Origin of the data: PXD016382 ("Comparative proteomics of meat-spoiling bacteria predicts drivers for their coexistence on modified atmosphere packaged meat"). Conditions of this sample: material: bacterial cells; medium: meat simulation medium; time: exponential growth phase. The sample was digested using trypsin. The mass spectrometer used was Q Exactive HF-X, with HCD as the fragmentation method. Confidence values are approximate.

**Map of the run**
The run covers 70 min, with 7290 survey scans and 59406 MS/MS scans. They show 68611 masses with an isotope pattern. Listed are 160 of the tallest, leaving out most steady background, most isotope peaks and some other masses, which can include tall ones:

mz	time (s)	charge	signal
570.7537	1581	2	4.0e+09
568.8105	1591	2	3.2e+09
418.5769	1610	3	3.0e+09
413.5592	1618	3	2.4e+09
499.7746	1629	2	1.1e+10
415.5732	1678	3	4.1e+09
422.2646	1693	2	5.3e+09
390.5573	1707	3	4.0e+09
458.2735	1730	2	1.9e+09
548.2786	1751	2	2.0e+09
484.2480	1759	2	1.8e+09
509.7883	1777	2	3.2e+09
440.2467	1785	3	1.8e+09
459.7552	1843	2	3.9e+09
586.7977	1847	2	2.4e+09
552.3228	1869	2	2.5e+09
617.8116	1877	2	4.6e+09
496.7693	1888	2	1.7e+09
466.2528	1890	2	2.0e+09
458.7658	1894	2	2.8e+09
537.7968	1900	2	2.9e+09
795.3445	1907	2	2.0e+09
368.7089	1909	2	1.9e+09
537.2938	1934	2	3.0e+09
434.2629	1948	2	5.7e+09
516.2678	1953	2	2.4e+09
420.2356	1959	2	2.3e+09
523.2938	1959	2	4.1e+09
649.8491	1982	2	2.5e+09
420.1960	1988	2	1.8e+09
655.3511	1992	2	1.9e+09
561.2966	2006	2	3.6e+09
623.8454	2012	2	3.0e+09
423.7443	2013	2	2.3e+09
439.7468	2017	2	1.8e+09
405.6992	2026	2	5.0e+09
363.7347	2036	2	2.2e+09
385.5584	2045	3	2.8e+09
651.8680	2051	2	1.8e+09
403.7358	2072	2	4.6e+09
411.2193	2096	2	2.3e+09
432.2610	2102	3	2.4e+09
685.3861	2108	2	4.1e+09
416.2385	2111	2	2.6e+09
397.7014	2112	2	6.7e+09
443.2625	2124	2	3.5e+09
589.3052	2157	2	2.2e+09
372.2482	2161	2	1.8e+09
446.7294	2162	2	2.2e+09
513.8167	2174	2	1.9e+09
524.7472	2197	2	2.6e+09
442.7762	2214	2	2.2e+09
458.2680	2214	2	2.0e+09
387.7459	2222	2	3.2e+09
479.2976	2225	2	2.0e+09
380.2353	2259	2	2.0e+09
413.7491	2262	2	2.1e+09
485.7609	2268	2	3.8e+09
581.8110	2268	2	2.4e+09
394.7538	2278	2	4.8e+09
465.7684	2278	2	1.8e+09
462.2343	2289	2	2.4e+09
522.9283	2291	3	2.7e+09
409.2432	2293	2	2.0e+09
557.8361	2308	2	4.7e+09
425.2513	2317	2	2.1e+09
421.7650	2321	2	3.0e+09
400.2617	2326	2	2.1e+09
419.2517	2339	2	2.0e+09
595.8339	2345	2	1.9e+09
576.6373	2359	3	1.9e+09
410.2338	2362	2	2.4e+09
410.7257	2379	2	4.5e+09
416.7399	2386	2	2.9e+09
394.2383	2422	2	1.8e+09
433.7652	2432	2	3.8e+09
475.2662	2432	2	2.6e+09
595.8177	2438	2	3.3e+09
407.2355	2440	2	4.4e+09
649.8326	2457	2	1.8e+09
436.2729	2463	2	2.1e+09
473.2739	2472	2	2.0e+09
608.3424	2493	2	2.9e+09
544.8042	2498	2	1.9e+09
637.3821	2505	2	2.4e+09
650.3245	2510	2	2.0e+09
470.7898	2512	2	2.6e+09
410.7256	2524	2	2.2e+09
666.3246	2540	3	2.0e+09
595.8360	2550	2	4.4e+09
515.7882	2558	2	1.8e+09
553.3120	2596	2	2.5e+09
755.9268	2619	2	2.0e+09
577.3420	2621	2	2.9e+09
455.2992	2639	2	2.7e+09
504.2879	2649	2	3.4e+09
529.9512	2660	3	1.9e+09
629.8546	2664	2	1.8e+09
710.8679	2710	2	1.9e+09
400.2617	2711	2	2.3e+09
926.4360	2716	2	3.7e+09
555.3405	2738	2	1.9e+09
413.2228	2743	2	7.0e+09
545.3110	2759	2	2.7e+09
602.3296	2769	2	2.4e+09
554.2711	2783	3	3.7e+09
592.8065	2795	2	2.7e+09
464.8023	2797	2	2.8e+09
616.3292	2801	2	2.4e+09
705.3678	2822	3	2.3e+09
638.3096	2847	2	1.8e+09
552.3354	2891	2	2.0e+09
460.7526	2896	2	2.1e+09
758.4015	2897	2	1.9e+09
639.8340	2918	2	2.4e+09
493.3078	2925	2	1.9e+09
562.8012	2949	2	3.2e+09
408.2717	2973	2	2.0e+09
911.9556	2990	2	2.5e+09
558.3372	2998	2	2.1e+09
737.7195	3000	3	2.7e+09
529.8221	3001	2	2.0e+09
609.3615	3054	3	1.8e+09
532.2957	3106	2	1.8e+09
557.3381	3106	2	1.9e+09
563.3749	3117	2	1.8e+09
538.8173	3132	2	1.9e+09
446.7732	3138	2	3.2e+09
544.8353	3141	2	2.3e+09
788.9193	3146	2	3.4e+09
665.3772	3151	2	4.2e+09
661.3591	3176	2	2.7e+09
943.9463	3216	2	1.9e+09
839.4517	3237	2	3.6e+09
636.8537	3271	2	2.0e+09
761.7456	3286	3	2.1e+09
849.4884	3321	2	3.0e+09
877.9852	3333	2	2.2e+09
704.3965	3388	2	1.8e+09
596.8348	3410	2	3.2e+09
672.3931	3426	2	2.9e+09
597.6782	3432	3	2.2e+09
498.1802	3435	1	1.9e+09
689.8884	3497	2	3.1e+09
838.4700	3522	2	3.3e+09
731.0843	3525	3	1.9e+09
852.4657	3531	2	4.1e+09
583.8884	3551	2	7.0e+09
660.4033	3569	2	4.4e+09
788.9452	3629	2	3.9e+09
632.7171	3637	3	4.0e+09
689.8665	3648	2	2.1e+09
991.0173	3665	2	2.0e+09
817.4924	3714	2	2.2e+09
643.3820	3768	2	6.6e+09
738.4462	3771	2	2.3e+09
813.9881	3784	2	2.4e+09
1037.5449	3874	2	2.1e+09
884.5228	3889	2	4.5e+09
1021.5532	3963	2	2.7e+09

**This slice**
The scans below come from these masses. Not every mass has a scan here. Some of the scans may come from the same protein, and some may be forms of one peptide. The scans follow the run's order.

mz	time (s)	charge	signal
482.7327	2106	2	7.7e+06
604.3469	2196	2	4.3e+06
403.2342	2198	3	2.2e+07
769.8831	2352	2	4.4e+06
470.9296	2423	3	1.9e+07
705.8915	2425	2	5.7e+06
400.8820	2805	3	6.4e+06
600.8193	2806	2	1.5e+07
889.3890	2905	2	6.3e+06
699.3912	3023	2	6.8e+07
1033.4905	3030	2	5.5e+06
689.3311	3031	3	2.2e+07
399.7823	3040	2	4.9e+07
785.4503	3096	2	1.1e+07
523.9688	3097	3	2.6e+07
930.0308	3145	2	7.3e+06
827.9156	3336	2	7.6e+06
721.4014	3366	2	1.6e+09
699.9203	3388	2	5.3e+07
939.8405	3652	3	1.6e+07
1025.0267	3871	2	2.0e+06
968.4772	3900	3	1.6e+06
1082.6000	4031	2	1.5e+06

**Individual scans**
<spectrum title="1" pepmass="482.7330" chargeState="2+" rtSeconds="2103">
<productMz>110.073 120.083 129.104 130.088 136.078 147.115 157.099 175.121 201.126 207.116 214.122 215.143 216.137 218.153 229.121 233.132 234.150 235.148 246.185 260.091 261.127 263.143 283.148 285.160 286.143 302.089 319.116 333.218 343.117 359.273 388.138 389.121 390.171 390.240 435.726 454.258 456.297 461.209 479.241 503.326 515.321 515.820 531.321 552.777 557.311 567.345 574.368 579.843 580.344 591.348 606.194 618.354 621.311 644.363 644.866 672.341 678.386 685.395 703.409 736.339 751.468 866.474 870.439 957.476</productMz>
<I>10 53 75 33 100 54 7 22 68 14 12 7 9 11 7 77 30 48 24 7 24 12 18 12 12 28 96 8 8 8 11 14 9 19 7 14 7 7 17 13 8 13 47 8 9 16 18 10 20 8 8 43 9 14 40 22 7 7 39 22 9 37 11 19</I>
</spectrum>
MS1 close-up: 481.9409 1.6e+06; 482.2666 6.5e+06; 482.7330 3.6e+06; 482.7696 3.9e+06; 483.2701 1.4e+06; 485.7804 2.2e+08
Labelled peaks: [(175.121, "y1"), (621.311, "y5"), (736.339, "y6"), (229.121, "b2"), (201.126, "a2")]
Assignment: DIDGLM(+15.99)ER - 85%

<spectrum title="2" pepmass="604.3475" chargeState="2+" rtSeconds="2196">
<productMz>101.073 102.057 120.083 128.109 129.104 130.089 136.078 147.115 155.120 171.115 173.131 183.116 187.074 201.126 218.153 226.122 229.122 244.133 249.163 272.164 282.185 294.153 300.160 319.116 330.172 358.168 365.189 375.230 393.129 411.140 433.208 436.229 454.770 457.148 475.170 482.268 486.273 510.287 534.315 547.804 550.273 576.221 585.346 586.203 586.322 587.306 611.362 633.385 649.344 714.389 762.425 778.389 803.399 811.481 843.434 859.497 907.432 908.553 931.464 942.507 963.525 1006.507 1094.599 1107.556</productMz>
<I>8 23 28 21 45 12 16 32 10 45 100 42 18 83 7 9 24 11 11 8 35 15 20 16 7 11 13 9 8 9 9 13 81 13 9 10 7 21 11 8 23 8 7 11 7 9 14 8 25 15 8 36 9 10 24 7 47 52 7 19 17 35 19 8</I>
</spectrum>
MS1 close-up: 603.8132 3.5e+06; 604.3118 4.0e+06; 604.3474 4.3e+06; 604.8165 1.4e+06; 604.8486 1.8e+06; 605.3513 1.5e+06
Labelled peaks: [(147.115, "y1"), (375.230, "y3"), (611.362, "y5"), (811.481, "y7"), (454.770, "y8++"), (1094.599, "y10"), (547.804, "y10++"), (171.115, "b2"), (300.160, "b3"), (129.104, "y1-H2O"), (130.089, "y1-NH3"), (510.287, "y9-H2O++"), (272.164, "a3"), (534.315, "internal PSIHV"), (633.385, "internal PSIHVV"), (102.057, "Imm-E")]
Assignment: IGEPSIHVVEK - 99%
Looks chimeric with: VTVEEVNAAM(+15.99)K (2+, m/z 603.81): b2 201.126, y2 294.153, y3 365.189, y4 436.229, y5 550.273, y6 649.344, y7 778.389, y8 907.432, y9 1006.507, y10 1107.556

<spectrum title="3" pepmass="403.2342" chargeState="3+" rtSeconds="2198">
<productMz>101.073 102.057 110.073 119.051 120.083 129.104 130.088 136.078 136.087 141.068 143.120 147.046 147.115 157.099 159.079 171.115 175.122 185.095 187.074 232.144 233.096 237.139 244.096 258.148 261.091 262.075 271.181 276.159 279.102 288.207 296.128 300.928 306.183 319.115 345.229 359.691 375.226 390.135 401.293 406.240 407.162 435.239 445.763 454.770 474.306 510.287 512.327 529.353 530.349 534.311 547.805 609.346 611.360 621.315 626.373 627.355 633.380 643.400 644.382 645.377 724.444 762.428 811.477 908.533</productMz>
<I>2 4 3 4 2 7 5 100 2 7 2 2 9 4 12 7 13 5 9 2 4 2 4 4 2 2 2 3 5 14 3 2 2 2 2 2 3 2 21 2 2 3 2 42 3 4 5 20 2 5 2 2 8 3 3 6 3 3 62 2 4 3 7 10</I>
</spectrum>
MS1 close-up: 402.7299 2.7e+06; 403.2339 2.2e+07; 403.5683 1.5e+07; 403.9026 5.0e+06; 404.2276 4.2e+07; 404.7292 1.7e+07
The same neutral mass as scan 2, at another charge and at about the same time. Recurring here: that scan's b2, y1, y3, y5, y7, y8++ and y10++.
Labelled peaks: [(147.115, "y1"), (276.159, "y2"), (375.226, "y3"), (611.360, "y5"), (306.183, "y5++"), (724.444, "y6"), (811.477, "y7"), (406.240, "y7++"), (908.533, "y8"), (454.770, "y8++"), (547.805, "y10++"), (171.115, "b2"), (129.104, "y1-H2O"), (130.088, "y1-NH3"), (258.148, "y2-H2O"), (445.763, "y8-H2O++"), (510.287, "y9-H2O++"), (143.120, "a2"), (435.239, "internal PSIH"), (534.311, "internal PSIHV"), (633.380, "internal PSIHVV"), (102.057, "Imm-E"), (110.073, "Imm-H")]
Assignment: IGEPSIHVVEK - 99%

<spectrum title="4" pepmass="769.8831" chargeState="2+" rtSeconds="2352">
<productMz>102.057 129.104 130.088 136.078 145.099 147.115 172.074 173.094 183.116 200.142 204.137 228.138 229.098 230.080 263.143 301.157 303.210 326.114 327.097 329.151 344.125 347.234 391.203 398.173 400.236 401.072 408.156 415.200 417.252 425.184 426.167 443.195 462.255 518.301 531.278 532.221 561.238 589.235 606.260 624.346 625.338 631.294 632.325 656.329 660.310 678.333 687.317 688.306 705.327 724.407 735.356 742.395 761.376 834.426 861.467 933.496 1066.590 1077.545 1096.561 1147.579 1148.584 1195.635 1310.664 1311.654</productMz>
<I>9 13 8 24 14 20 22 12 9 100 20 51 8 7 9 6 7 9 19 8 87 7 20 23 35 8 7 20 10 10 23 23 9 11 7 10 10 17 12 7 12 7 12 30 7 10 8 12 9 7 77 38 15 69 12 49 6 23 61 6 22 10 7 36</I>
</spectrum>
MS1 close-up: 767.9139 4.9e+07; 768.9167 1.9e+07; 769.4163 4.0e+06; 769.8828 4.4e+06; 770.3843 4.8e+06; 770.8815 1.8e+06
Labelled peaks: [(147.115, "y1"), (204.137, "y2"), (303.210, "y3"), (417.252, "y4"), (518.301, "y5"), (678.333, "y6"), (735.356, "y7"), (834.426, "y8"), (933.496, "y9"), (1096.561, "y10"), (1195.635, "y11"), (1310.664, "y12"), (172.074, "b2"), (229.098, "b3"), (344.125, "b4"), (443.195, "b5"), (606.260, "b6"), (705.327, "b7"), (129.104, "y1-H2O"), (130.088, "y1-NH3"), (326.114, "b4-H2O"), (327.097, "b4-NH3"), (425.184, "b5-H2O"), (426.167, "b5-NH3"), (589.235, "b6-NH3"), (687.317, "b7-H2O"), (688.306, "b7-NH3"), (415.200, "a5"), (230.080, "internal GGD"), (263.143, "internal VY"), (329.151, "internal GGDV"), (136.078, "Imm-Y")]
Assignment: NGGDVYVVGC(+57.02)TNVGK - 90%

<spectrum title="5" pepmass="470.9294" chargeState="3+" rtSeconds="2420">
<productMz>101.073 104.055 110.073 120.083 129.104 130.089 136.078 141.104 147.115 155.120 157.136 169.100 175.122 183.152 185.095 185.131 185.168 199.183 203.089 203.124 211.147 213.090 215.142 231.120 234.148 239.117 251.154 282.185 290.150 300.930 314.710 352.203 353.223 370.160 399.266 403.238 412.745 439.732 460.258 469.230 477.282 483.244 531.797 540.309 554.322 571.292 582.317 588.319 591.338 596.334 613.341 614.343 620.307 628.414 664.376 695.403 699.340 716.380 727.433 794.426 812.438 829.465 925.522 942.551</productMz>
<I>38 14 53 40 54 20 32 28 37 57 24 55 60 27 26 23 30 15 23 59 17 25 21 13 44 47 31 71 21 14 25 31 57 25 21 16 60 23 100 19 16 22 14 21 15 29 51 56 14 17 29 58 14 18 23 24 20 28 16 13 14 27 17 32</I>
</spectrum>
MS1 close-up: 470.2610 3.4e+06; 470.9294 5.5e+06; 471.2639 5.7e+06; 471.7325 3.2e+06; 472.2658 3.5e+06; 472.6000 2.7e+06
Labelled peaks: [(175.122, "y1"), (290.150, "y2"), (403.238, "y3"), (460.258, "y4"), (588.319, "y5"), (716.380, "y6"), (829.465, "y7"), (942.551, "y8"), (540.309, "y9++"), (231.120, "b2"), (469.230, "b4"), (582.317, "b5"), (695.403, "b6"), (571.292, "y5-NH3"), (812.438, "y7-NH3"), (925.522, "y8-NH3"), (531.797, "y9-NH3++"), (203.124, "a2"), (554.322, "a5"), (352.203, "internal THL"), (370.160, "internal MTH"), (483.244, "internal MTHL"), (101.073, "Imm-Q"), (104.055, "Imm-M"), (110.073, "Imm-H")]
Assignment: VMTHLIQQGLDR - 99%

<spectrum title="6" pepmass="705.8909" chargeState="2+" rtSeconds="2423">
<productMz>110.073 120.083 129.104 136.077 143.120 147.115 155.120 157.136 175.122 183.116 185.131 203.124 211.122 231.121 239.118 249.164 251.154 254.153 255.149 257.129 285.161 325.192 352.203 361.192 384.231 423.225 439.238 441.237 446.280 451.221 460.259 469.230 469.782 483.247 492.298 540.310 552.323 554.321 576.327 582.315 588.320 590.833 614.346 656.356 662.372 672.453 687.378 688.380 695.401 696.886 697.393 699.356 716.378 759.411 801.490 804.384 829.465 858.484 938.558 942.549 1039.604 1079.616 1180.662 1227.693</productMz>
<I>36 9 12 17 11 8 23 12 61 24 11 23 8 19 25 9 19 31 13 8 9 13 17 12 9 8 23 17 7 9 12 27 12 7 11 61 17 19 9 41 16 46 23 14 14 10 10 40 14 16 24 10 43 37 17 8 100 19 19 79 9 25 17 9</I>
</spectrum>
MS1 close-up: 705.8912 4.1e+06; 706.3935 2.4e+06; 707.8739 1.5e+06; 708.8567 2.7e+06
Same neutral mass as scan 5, at another charge and at about the same time. Shared peaks include that scan's b6, y1, y4, y5, y6, y7, y8 and y9++.
Labelled peaks: [(175.122, "y1"), (460.259, "y4"), (588.320, "y5"), (716.378, "y6"), (829.465, "y7"), (942.549, "y8"), (1079.616, "y9"), (540.310, "y9++"), (1180.662, "y10"), (590.833, "y10++"), (656.356, "y11++"), (231.121, "b2"), (469.230, "b4"), (582.315, "b5"), (695.401, "b6"), (699.356, "y6-NH3"), (451.221, "b4-H2O"), (203.124, "a2"), (441.237, "a4"), (554.321, "a5"), (696.886, "precursor-H2O++"), (211.122, "internal TH-CO"), (239.118, "internal TH"), (251.154, "internal HL"), (257.129, "internal QQ"), (352.203, "internal THL"), (483.247, "internal MTHL"), (492.298, "internal HLIQ"), (110.073, "Imm-H"), (697.393, "precursor-H2O++ isotope")]
Assignment: VMTHLIQQGLDR - 99%
Looks chimeric with: ALSTTHEILIASR (2+, m/z 706.41): b2 185.131, y4 446.280, y6 672.453, y7 801.490, y8 938.558, y9 1039.604, y11 1227.693

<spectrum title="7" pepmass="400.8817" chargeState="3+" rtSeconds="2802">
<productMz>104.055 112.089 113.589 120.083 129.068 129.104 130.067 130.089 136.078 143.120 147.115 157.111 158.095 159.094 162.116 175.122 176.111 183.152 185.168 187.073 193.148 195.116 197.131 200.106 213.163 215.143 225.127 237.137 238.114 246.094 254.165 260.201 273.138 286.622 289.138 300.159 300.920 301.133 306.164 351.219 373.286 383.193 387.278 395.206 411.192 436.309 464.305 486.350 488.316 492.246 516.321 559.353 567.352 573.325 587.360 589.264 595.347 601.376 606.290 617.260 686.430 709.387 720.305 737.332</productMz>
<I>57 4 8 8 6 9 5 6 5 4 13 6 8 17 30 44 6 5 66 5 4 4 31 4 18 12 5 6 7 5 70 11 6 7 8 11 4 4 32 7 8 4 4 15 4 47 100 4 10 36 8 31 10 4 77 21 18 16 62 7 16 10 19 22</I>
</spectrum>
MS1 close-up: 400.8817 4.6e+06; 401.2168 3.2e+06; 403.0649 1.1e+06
Labelled peaks: [(175.122, "y1"), (306.164, "y2"), (492.246, "y3"), (606.290, "y4"), (737.332, "y5"), (254.165, "b2"), (351.219, "b3"), (176.111, "b3++"), (464.305, "b4"), (595.347, "b5"), (709.387, "b6"), (157.111, "y1-H2O"), (158.095, "y1-NH3"), (289.138, "y2-NH3"), (238.114, "y3-NH3++"), (589.264, "y4-NH3"), (720.305, "y5-NH3"), (237.137, "b2-NH3"), (436.309, "a4"), (567.352, "a5"), (395.206, "precursor-NH3+++"), (195.116, "internal PP"), (246.094, "internal MN"), (273.138, "internal NW-CO"), (301.133, "internal NW"), (104.055, "Imm-M"), (112.089, "Imm-R-NH3"), (159.094, "Imm-W")]
Assignment: RPPLMNWMR - 99%

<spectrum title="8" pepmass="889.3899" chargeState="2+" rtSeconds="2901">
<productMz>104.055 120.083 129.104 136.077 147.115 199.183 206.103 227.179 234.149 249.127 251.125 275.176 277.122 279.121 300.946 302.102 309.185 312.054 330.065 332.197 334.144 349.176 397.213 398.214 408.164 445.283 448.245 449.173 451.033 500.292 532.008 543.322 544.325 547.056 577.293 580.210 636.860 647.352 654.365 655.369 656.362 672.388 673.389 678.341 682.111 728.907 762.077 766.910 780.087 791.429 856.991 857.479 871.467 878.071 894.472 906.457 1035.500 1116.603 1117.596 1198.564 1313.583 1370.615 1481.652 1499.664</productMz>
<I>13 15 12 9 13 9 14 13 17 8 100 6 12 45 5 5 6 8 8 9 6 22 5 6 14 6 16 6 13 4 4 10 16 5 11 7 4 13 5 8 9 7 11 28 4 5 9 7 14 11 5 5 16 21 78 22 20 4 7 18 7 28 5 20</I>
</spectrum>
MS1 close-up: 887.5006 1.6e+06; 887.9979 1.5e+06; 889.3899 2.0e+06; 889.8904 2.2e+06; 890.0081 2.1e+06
Labelled peaks: [(147.115, "y1"), (234.149, "y2"), (349.176, "y3"), (448.245, "y4"), (577.293, "y5"), (678.341, "y6"), (791.429, "y7"), (906.457, "y8"), (1035.500, "y9"), (1198.564, "y10"), (1313.583, "y11"), (1370.615, "y12"), (1499.664, "y13"), (279.121, "b2"), (408.164, "b3"), (580.210, "b5"), (129.104, "y1-H2O"), (1481.652, "y13-H2O"), (251.125, "a2"), (249.127, "internal FE-CO"), (277.122, "internal FE"), (302.102, "internal EGD"), (334.144, "internal FEG"), (449.173, "internal FEGD"), (104.055, "Imm-M"), (120.083, "Imm-F"), (136.077, "Imm-Y")]
Assignment: MFEGDYEDITEVDSK - 99%

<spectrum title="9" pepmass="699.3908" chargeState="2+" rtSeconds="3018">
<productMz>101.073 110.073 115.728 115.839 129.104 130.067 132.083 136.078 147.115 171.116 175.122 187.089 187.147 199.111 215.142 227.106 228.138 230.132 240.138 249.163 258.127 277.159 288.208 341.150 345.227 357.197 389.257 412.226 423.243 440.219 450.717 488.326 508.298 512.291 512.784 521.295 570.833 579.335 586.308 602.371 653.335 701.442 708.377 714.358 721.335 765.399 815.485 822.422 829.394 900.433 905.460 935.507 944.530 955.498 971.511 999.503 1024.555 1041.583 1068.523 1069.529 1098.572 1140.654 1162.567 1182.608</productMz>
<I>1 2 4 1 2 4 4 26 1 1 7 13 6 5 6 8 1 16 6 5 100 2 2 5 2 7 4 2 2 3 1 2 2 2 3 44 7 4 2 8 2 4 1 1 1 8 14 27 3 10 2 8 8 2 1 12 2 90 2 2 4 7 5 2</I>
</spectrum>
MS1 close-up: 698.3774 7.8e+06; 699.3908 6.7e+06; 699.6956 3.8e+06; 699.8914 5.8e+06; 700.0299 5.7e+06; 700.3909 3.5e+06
Labelled peaks: [(175.122, "y1"), (288.208, "y2"), (389.257, "y3"), (488.326, "y4"), (602.371, "y5"), (701.442, "y6"), (815.485, "y7"), (944.530, "y8"), (1041.583, "y9"), (521.295, "y9++"), (1140.654, "y10"), (570.833, "y10++"), (258.127, "b2"), (357.197, "b3"), (1024.555, "y9-NH3"), (512.291, "y9-H2O++"), (512.784, "y9-NH3++"), (230.132, "a2"), (187.147, "internal TI-CO"), (199.111, "internal PE-CO"), (215.142, "internal TI"), (227.106, "internal PE"), (341.150, "internal PEN"), (440.219, "internal VPEN"), (653.335, "internal PENVNV")]
Assignment: AWVPENVNVTIR - 99%
Looks chimeric with: TAIHYGADAVYIGGEAYGLR (3+, m/z 699.70): y3 345.227, b4 423.243, y4 508.298, y5 579.335, b5 586.308, y6 708.377, y7 765.399, y8 822.422, b8 829.394, b9 900.433, y9 935.507, b10 999.503, y10 1098.572, b11 1162.567

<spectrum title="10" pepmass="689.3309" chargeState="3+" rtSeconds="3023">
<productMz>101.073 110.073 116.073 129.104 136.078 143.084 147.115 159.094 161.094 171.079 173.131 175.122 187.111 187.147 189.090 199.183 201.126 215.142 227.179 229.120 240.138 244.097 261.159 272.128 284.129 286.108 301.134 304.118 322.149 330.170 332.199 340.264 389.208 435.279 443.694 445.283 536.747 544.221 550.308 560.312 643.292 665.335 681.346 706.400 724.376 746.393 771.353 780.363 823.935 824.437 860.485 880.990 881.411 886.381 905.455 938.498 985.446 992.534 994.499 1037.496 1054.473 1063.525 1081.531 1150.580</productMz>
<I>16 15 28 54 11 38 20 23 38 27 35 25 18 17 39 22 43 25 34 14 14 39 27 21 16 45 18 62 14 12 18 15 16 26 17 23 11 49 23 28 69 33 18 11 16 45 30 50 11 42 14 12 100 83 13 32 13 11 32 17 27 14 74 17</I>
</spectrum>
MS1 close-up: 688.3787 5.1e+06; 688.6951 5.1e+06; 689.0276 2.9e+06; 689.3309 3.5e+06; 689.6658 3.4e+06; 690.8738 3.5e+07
Labelled peaks: [(175.122, "y1"), (435.279, "y3"), (550.308, "y4"), (665.335, "y5"), (780.363, "y6"), (881.411, "y7"), (994.499, "y8"), (1081.531, "y9"), (301.134, "b2"), (544.221, "b4"), (643.292, "b5"), (322.149, "b5++"), (771.353, "b6"), (886.381, "b7"), (443.694, "b7++"), (985.446, "b8"), (536.747, "b9++"), (1063.525, "y9-H2O"), (1054.473, "b9-H2O"), (173.131, "internal SL-CO"), (187.111, "internal VS"), (187.147, "internal LT-CO"), (201.126, "internal SL"), (215.142, "internal LT"), (229.120, "internal EV"), (244.097, "internal NE"), (330.170, "internal LTD"), (101.073, "Imm-Q"), (110.073, "Imm-H"), (136.078, "Imm-Y")]
Assignment: HYNEVQDVSLTDDDFLR - 99%

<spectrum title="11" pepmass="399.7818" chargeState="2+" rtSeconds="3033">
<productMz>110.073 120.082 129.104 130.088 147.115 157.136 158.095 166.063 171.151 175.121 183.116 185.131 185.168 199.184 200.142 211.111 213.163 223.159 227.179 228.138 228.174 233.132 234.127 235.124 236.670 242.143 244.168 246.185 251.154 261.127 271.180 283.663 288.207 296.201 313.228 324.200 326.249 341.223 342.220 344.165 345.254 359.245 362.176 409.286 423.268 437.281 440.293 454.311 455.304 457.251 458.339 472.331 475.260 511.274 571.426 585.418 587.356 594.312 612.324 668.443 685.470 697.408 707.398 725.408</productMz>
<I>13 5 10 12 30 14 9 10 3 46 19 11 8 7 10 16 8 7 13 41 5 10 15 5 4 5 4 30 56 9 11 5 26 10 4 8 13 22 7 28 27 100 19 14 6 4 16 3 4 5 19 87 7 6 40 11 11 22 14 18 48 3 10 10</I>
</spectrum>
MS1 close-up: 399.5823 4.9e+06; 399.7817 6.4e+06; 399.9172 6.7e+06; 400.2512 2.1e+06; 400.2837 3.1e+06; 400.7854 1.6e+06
Labelled peaks: [(147.115, "y1"), (246.185, "y2"), (345.254, "y3"), (458.339, "y4"), (571.426, "y5"), (685.470, "y6"), (228.138, "b2"), (341.223, "b3"), (454.311, "b4"), (129.104, "y1-H2O"), (130.088, "y1-NH3"), (228.174, "y2-H2O"), (668.443, "y6-NH3"), (211.111, "b2-NH3"), (324.200, "b3-NH3"), (437.281, "b4-NH3"), (200.142, "a2"), (313.228, "a3"), (326.249, "internal LLV"), (440.293, "internal NLLV")]
Assignment: LNLLVVK - 99%

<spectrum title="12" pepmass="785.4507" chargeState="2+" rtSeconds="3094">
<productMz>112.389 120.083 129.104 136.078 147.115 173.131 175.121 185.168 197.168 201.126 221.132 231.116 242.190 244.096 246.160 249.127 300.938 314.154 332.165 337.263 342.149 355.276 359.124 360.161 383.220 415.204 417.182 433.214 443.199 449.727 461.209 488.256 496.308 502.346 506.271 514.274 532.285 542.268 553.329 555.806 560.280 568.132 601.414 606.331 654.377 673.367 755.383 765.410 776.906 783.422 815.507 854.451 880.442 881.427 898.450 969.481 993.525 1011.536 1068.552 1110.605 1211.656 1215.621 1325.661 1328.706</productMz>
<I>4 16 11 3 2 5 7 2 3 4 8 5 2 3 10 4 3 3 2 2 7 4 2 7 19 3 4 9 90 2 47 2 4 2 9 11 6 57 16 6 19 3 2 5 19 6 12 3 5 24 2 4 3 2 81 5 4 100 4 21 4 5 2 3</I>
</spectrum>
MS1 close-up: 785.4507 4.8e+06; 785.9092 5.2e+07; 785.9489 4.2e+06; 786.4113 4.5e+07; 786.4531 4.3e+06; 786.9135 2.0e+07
Labelled peaks: [(147.115, "y1"), (755.383, "y7"), (854.451, "y8"), (969.481, "y9"), (1068.552, "y10"), (1215.621, "y11"), (1328.706, "y12"), (242.190, "b2"), (355.276, "b3"), (502.346, "b4"), (601.414, "b5"), (815.507, "b7"), (129.104, "y1-H2O"), (201.126, "y2-NH3"), (337.263, "b3-H2O"), (120.083, "Imm-F"), (136.078, "Imm-Y")]
Assignment: KLIFVDVPGYGYAK - 90%

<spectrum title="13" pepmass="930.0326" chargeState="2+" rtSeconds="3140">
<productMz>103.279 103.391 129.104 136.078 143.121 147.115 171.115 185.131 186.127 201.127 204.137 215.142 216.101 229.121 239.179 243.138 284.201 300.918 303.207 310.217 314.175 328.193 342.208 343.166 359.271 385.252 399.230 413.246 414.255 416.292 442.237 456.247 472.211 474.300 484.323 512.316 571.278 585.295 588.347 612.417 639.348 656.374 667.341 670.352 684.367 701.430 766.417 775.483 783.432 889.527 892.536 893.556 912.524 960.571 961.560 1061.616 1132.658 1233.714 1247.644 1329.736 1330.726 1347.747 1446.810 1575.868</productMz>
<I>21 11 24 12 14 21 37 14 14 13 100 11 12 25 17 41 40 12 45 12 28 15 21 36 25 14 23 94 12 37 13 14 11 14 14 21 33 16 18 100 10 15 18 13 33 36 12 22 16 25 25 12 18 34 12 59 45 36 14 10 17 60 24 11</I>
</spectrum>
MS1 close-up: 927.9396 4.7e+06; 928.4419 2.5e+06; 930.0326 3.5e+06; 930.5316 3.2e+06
Labelled peaks: [(147.115, "y1"), (204.137, "y2"), (303.207, "y3"), (416.292, "y4"), (612.417, "y6"), (775.483, "y7"), (889.527, "y8"), (960.571, "y9"), (1061.616, "y10"), (1132.658, "y11"), (1347.747, "y13"), (1446.810, "y14"), (1575.868, "y15"), (171.115, "b2"), (284.201, "b3"), (413.246, "b4"), (512.316, "b5"), (1247.644, "b12"), (129.104, "y1-H2O"), (186.127, "y2-H2O"), (1329.736, "y13-H2O"), (1330.726, "y13-NH3"), (143.121, "a2"), (385.252, "a4"), (484.323, "a5"), (185.131, "internal AI"), (201.127, "internal EV-CO"), (215.142, "internal IE-CO"), (216.101, "internal NT"), (229.121, "internal EV"), (243.138, "internal IE"), (310.217, "internal PVL"), (314.175, "internal AIE"), (342.208, "internal IEV"), (343.166, "internal EVN"), (136.078, "Imm-Y")]
Assignment: VAIEVNTATANYPVLVGK - 99%

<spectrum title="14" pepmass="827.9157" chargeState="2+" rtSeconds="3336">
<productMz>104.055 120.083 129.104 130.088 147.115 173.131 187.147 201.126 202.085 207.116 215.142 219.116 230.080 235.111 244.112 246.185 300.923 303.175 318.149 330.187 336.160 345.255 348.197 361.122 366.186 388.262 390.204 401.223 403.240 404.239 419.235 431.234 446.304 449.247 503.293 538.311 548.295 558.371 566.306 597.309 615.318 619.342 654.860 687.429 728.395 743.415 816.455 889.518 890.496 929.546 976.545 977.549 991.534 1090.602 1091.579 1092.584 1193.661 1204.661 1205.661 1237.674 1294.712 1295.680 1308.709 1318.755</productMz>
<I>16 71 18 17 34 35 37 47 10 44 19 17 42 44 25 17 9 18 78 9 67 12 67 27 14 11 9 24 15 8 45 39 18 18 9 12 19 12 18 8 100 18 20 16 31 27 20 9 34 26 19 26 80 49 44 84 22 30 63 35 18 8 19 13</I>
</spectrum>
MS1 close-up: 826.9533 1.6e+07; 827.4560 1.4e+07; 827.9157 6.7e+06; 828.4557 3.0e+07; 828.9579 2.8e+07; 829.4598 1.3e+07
Labelled peaks: [(147.115, "y1"), (388.262, "y3"), (558.371, "y5"), (816.455, "y7"), (929.546, "y8"), (1193.661, "y10"), (1294.712, "y11"), (230.080, "b2"), (361.122, "b3"), (129.104, "y1-H2O"), (130.088, "y1-NH3"), (202.085, "a2"), (104.055, "Imm-M")]
Assignment: NDMTTYLEEGIQIK - 99%
Looks chimeric with: SLFAFVTFKPQNEK (2+, m/z 828.46): b2 201.126, b3 348.197, y3 390.204, b4 419.235, b5 566.306, y5 615.318, y6 743.415, y8 991.534, y9 1090.602, y10 1237.674, y11 1308.709

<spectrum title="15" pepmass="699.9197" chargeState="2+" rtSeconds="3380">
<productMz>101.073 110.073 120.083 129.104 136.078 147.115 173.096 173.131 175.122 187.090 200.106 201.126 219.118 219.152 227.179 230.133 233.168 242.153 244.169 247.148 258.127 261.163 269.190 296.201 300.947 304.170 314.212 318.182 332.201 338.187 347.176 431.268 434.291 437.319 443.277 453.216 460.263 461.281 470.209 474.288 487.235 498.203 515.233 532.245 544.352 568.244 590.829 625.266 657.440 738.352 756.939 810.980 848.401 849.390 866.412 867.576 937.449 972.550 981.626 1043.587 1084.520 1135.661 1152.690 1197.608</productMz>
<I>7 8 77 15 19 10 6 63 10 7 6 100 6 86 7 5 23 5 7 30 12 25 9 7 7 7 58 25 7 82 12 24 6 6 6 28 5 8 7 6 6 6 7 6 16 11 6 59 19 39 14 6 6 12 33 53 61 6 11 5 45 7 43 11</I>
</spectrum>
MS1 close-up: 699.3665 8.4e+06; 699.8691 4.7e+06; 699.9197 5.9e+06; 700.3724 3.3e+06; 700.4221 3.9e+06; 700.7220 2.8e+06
Labelled peaks: [(147.115, "y1"), (261.163, "y2"), (318.182, "y3"), (431.268, "y4"), (544.352, "y5"), (657.440, "y6"), (867.576, "y8"), (434.291, "y8++"), (981.626, "y9"), (1152.690, "y11"), (247.148, "b2"), (304.170, "b3"), (129.104, "y1-H2O"), (1135.661, "y11-NH3"), (515.233, "b5-NH3"), (219.152, "a2"), (437.319, "internal PILL"), (120.083, "Imm-F")]
Assignment: FVGNNPILLLGNK - 99%

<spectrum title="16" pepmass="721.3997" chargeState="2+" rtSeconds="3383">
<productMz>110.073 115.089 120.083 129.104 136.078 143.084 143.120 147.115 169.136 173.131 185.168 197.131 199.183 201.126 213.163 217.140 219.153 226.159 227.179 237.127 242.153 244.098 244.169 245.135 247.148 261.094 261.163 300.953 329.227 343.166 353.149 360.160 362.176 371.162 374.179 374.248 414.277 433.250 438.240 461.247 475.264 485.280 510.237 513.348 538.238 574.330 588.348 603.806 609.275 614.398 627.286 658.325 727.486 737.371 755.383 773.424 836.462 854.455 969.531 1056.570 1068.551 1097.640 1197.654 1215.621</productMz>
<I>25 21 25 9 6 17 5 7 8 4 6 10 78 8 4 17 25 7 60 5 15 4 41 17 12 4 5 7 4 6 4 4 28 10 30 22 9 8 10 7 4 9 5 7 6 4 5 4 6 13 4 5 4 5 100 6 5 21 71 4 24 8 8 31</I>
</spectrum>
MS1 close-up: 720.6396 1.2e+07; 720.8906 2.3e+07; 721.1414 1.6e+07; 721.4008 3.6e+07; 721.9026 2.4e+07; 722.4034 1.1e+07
Against scan 12, this peptide measures about 128.10 Da lighter. The peaks in common include scan 12's y1, y7, y8, y10 and y11. Shifted by that mass: that scan's b3 to 227.179 (b2 here), b4 to 374.248 (b3 here).
Labelled peaks: [(147.115, "y1"), (438.240, "y4"), (658.325, "y6"), (755.383, "y7"), (854.455, "y8"), (1068.551, "y10"), (1215.621, "y11"), (227.179, "b2"), (374.248, "b3"), (588.348, "b5"), (129.104, "y1-H2O"), (201.126, "y2-NH3"), (199.183, "a2"), (169.136, "internal VP-CO"), (197.131, "internal VP"), (219.153, "internal FV-CO"), (247.148, "internal FV"), (261.163, "internal IF"), (362.176, "internal FVD"), (461.247, "internal FVDV"), (475.264, "internal IFVD"), (538.238, "internal PGYGY"), (609.275, "internal PGYGYA"), (120.083, "Imm-F"), (136.078, "Imm-Y")]
Assignment: LIFVDVPGYGYAK - 99%

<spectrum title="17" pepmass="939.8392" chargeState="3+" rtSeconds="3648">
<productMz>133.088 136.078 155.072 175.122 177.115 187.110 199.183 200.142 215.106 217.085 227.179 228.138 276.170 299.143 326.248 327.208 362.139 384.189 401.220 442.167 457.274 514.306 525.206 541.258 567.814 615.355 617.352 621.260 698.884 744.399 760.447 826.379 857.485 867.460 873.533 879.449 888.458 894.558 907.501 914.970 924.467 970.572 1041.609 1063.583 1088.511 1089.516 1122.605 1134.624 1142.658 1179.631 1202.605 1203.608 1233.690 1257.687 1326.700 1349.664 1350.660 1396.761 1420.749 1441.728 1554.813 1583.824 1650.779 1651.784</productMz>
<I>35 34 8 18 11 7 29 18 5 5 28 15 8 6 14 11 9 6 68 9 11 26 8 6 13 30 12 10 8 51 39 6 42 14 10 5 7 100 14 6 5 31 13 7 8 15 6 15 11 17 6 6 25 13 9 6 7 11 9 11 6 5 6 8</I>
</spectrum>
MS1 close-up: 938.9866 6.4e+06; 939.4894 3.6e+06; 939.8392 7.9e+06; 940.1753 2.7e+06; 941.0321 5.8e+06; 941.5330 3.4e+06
Labelled peaks: [(175.122, "y1"), (401.220, "y3"), (514.306, "y4"), (615.355, "y5"), (744.399, "y6"), (857.485, "y7"), (970.572, "y8"), (1041.609, "y9"), (1142.658, "y10"), (1257.687, "y11"), (1420.749, "y12"), (1583.824, "y13"), (228.138, "b2"), (327.208, "b3"), (867.460, "b8"), (1063.583, "b10"), (1134.624, "b11"), (567.814, "b11++"), (1233.690, "b12"), (617.352, "b12++"), (1396.761, "b13"), (698.884, "b13++"), (888.458, "b16++"), (384.189, "y3-NH3"), (879.449, "b16-H2O++"), (914.970, "b17-H2O++"), (200.142, "a2"), (199.183, "internal LL-CO"), (217.085, "internal DT"), (227.179, "internal LL"), (442.167, "internal YYD"), (457.274, "internal LLET"), (136.078, "Imm-Y")]
Assignment: NLVGAFHQPVAVYYDTALLETLPER selected as M+1 - 99%

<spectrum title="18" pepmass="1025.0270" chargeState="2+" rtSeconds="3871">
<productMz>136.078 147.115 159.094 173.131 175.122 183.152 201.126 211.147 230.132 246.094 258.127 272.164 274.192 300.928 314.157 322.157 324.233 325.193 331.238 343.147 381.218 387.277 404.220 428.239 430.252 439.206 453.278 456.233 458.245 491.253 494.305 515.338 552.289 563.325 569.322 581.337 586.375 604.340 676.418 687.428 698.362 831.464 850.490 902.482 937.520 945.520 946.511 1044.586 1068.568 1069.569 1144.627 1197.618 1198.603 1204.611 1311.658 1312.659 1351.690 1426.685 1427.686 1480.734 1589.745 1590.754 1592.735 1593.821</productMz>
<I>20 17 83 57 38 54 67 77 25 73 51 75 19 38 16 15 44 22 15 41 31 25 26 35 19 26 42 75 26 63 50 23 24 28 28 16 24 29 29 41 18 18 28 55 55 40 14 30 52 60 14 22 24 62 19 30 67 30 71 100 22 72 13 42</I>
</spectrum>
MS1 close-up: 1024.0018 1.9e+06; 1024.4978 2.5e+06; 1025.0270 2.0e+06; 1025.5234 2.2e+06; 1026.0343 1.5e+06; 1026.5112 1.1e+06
Labelled peaks: [(147.115, "y1"), (404.220, "y4"), (491.253, "y5"), (604.340, "y6"), (831.464, "y8"), (945.520, "y9"), (1044.586, "y10"), (1204.611, "y11"), (1351.690, "y12"), (1480.734, "y13"), (1593.821, "y14"), (902.482, "y16++"), (246.094, "b2"), (343.147, "b3"), (456.233, "b4"), (569.322, "b5"), (698.362, "b6"), (439.206, "b4-NH3"), (552.289, "b5-NH3"), (1427.686, "b12-H2O"), (428.239, "a4"), (324.233, "internal PLI"), (325.193, "internal NPL"), (453.278, "internal PLIE")]
Assignment: MNPLIEFC(+57.02)VNNLLSGAEK - 99%
Looks chimeric with: TVAWYDNEMSYTAQLVR (2+, m/z 1023.99): y1 175.122, b2 201.126, b3 272.164, y2 274.192, y3 387.277, b4 458.245, y4 515.338, y5 586.375, y6 687.428, y7 850.490, y8 937.520, y9 1068.568, y10 1197.618, y11 1311.658, y12 1426.685, y13 1589.745

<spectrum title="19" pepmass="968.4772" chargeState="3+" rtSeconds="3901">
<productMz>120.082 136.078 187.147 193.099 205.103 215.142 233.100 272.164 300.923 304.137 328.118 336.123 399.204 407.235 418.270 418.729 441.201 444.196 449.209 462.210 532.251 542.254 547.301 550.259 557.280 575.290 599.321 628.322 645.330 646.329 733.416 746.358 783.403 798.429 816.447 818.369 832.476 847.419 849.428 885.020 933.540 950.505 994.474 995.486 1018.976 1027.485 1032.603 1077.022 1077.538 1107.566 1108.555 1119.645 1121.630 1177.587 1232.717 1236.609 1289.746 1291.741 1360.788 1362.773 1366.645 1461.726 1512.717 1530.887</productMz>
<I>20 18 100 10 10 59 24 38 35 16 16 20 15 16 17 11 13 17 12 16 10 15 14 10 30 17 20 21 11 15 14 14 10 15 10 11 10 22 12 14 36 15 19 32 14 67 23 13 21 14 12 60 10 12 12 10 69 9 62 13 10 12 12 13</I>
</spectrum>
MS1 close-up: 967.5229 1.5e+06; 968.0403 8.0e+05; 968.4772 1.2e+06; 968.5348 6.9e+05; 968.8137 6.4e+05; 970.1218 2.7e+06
Labelled peaks: [(399.204, "y3"), (746.358, "y6"), (847.419, "y7"), (994.474, "y8"), (1107.566, "y9"), (1236.609, "y10"), (1512.717, "y12"), (1027.485, "y17++"), (1077.022, "y18++"), (215.142, "b2"), (272.164, "b3"), (550.259, "b5"), (995.486, "y17-CH4SO++"), (1018.976, "y17-NH3++"), (532.251, "b5-H2O"), (645.330, "b6-H2O"), (187.147, "a2"), (328.118, "internal PDD"), (336.123, "internal GYD"), (441.201, "internal PDDL"), (449.209, "internal LGYD"), (542.254, "internal PDDLT"), (120.082, "Imm-F"), (136.078, "Imm-Y"), (646.329, "b6-H2O isotope")]
Assignment: TLGYDLSVPDDLTFEELFTSM(+15.99)LHDK selected as M+1 - 90%

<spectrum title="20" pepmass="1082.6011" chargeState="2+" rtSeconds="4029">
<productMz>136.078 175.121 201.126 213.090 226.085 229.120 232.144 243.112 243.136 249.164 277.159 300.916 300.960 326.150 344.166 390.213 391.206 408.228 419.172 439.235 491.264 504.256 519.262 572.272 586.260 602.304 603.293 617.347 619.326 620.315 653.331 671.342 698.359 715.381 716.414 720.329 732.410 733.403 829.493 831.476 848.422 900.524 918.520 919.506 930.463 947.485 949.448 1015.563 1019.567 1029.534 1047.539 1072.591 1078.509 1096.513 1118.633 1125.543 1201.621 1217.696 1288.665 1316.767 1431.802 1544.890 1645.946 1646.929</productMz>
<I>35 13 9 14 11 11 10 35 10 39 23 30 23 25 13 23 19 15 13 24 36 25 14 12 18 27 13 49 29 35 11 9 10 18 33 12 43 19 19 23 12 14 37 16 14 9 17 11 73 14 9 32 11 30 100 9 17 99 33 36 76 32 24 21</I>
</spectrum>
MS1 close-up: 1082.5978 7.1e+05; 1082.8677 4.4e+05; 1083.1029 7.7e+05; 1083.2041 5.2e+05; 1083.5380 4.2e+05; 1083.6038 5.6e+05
Labelled peaks: [(175.121, "y1"), (232.144, "y2"), (390.213, "y4"), (491.264, "y5"), (619.326, "y6"), (732.410, "y7"), (831.476, "y8"), (918.520, "y9"), (1019.567, "y10"), (1118.633, "y11"), (1217.696, "y12"), (1316.767, "y13"), (1431.802, "y14"), (716.414, "y14++"), (1544.890, "y15"), (1645.946, "y16"), (277.159, "b2"), (391.206, "b3"), (519.262, "b4"), (620.315, "b5"), (733.403, "b6"), (848.422, "b7"), (947.485, "b8"), (602.304, "b5-H2O"), (603.293, "b5-NH3"), (715.381, "b6-H2O"), (930.463, "b8-NH3"), (1029.534, "b9-NH3"), (249.164, "a2"), (919.506, "a8"), (201.126, "internal VT"), (229.120, "internal ID"), (243.112, "internal NQ"), (136.078, "Imm-Y")]
Assignment: YINQTIDVVVTSVLQTSAGR - 99%

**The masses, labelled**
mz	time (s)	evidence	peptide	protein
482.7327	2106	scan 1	DIDGLM(+15.99)ER	ctaB
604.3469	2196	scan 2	IGEPSIHVVEK	aroB
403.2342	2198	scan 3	IGEPSIHVVEK	aroB
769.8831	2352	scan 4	NGGDVYVVGC(+57.02)TNVGK	yqeH
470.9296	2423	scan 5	VMTHLIQQGLDR	aroB
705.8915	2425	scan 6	VMTHLIQQGLDR	aroB
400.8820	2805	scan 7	RPPLMNWMR	yqeH
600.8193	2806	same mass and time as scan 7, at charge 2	RPPLMNWMR	yqeH
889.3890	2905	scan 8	MFEGDYEDITEVDSK	PIN/TRAM domain-containing protein (A0A1D2JVE8)
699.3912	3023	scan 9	AWVPENVNVTIR	yqeH
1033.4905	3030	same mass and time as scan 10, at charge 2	HYNEVQDVSLTDDDFLR	yqeH
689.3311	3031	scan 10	HYNEVQDVSLTDDDFLR	yqeH
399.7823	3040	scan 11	LNLLVVK	PIN/TRAM domain-containing protein (A0A1D2JVE8)
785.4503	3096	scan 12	KLIFVDVPGYGYAK	engB
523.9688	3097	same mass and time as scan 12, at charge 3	KLIFVDVPGYGYAK	engB
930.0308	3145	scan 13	VAIEVNTATANYPVLVGK	aroB
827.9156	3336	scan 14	NDMTTYLEEGIQIK	aroB
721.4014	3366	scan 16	LIFVDVPGYGYAK	engB
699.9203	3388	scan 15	FVGNNPILLLGNK	yqeH
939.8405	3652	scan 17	NLVGAFHQPVAVYYDTALLETLPER selected as M+1	aroB
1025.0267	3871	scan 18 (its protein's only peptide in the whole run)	MNPLIEFC(+57.02)VNNLLSGAEK	Uncharacterized protein (A0A2X0Q8M0) (rests on one peptide)
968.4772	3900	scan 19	TLGYDLSVPDDLTFEELFTSM(+15.99)LHDK selected as M+1	aroB
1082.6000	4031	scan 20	YINQTIDVVVTSVLQTSAGR	PIN/TRAM domain-containing protein (A0A1D2JVE8)

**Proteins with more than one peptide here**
- Scans 2, 3, 5, 6, 13, 14, 17 and 19: 6 peptides of 3-dehydroquinate synthase (aroB, A0A1D2LLQ3). These scans cover residues 2-19, 86-97, 153-177, 214-227, 299-323 and 338-348 of its 359 residues.
- Scans 4, 7, 9, 10 and 15: 5 peptides of Potassium-dependent GTPase involved in ribosome 30S assembly (yqeH, A0A1D2KYZ3). These scans cover residues 46-62, 94-106, 116-124, 160-174 and 351-362 of its 366 residues.
- Scans 8, 11 and 20: 3 peptides of PIN/TRAM domain-containing protein (BTBSAS_270005, A0A1D2JVE8). These scans cover residues 237-251, 301-307 and 333-352 of its 360 residues.
- Scans 12 and 16: 2 peptides of Probable GTP-binding protein EngB (engB, A0A1D2KQB9). These scans cover residues 70-83 of its 193 residues.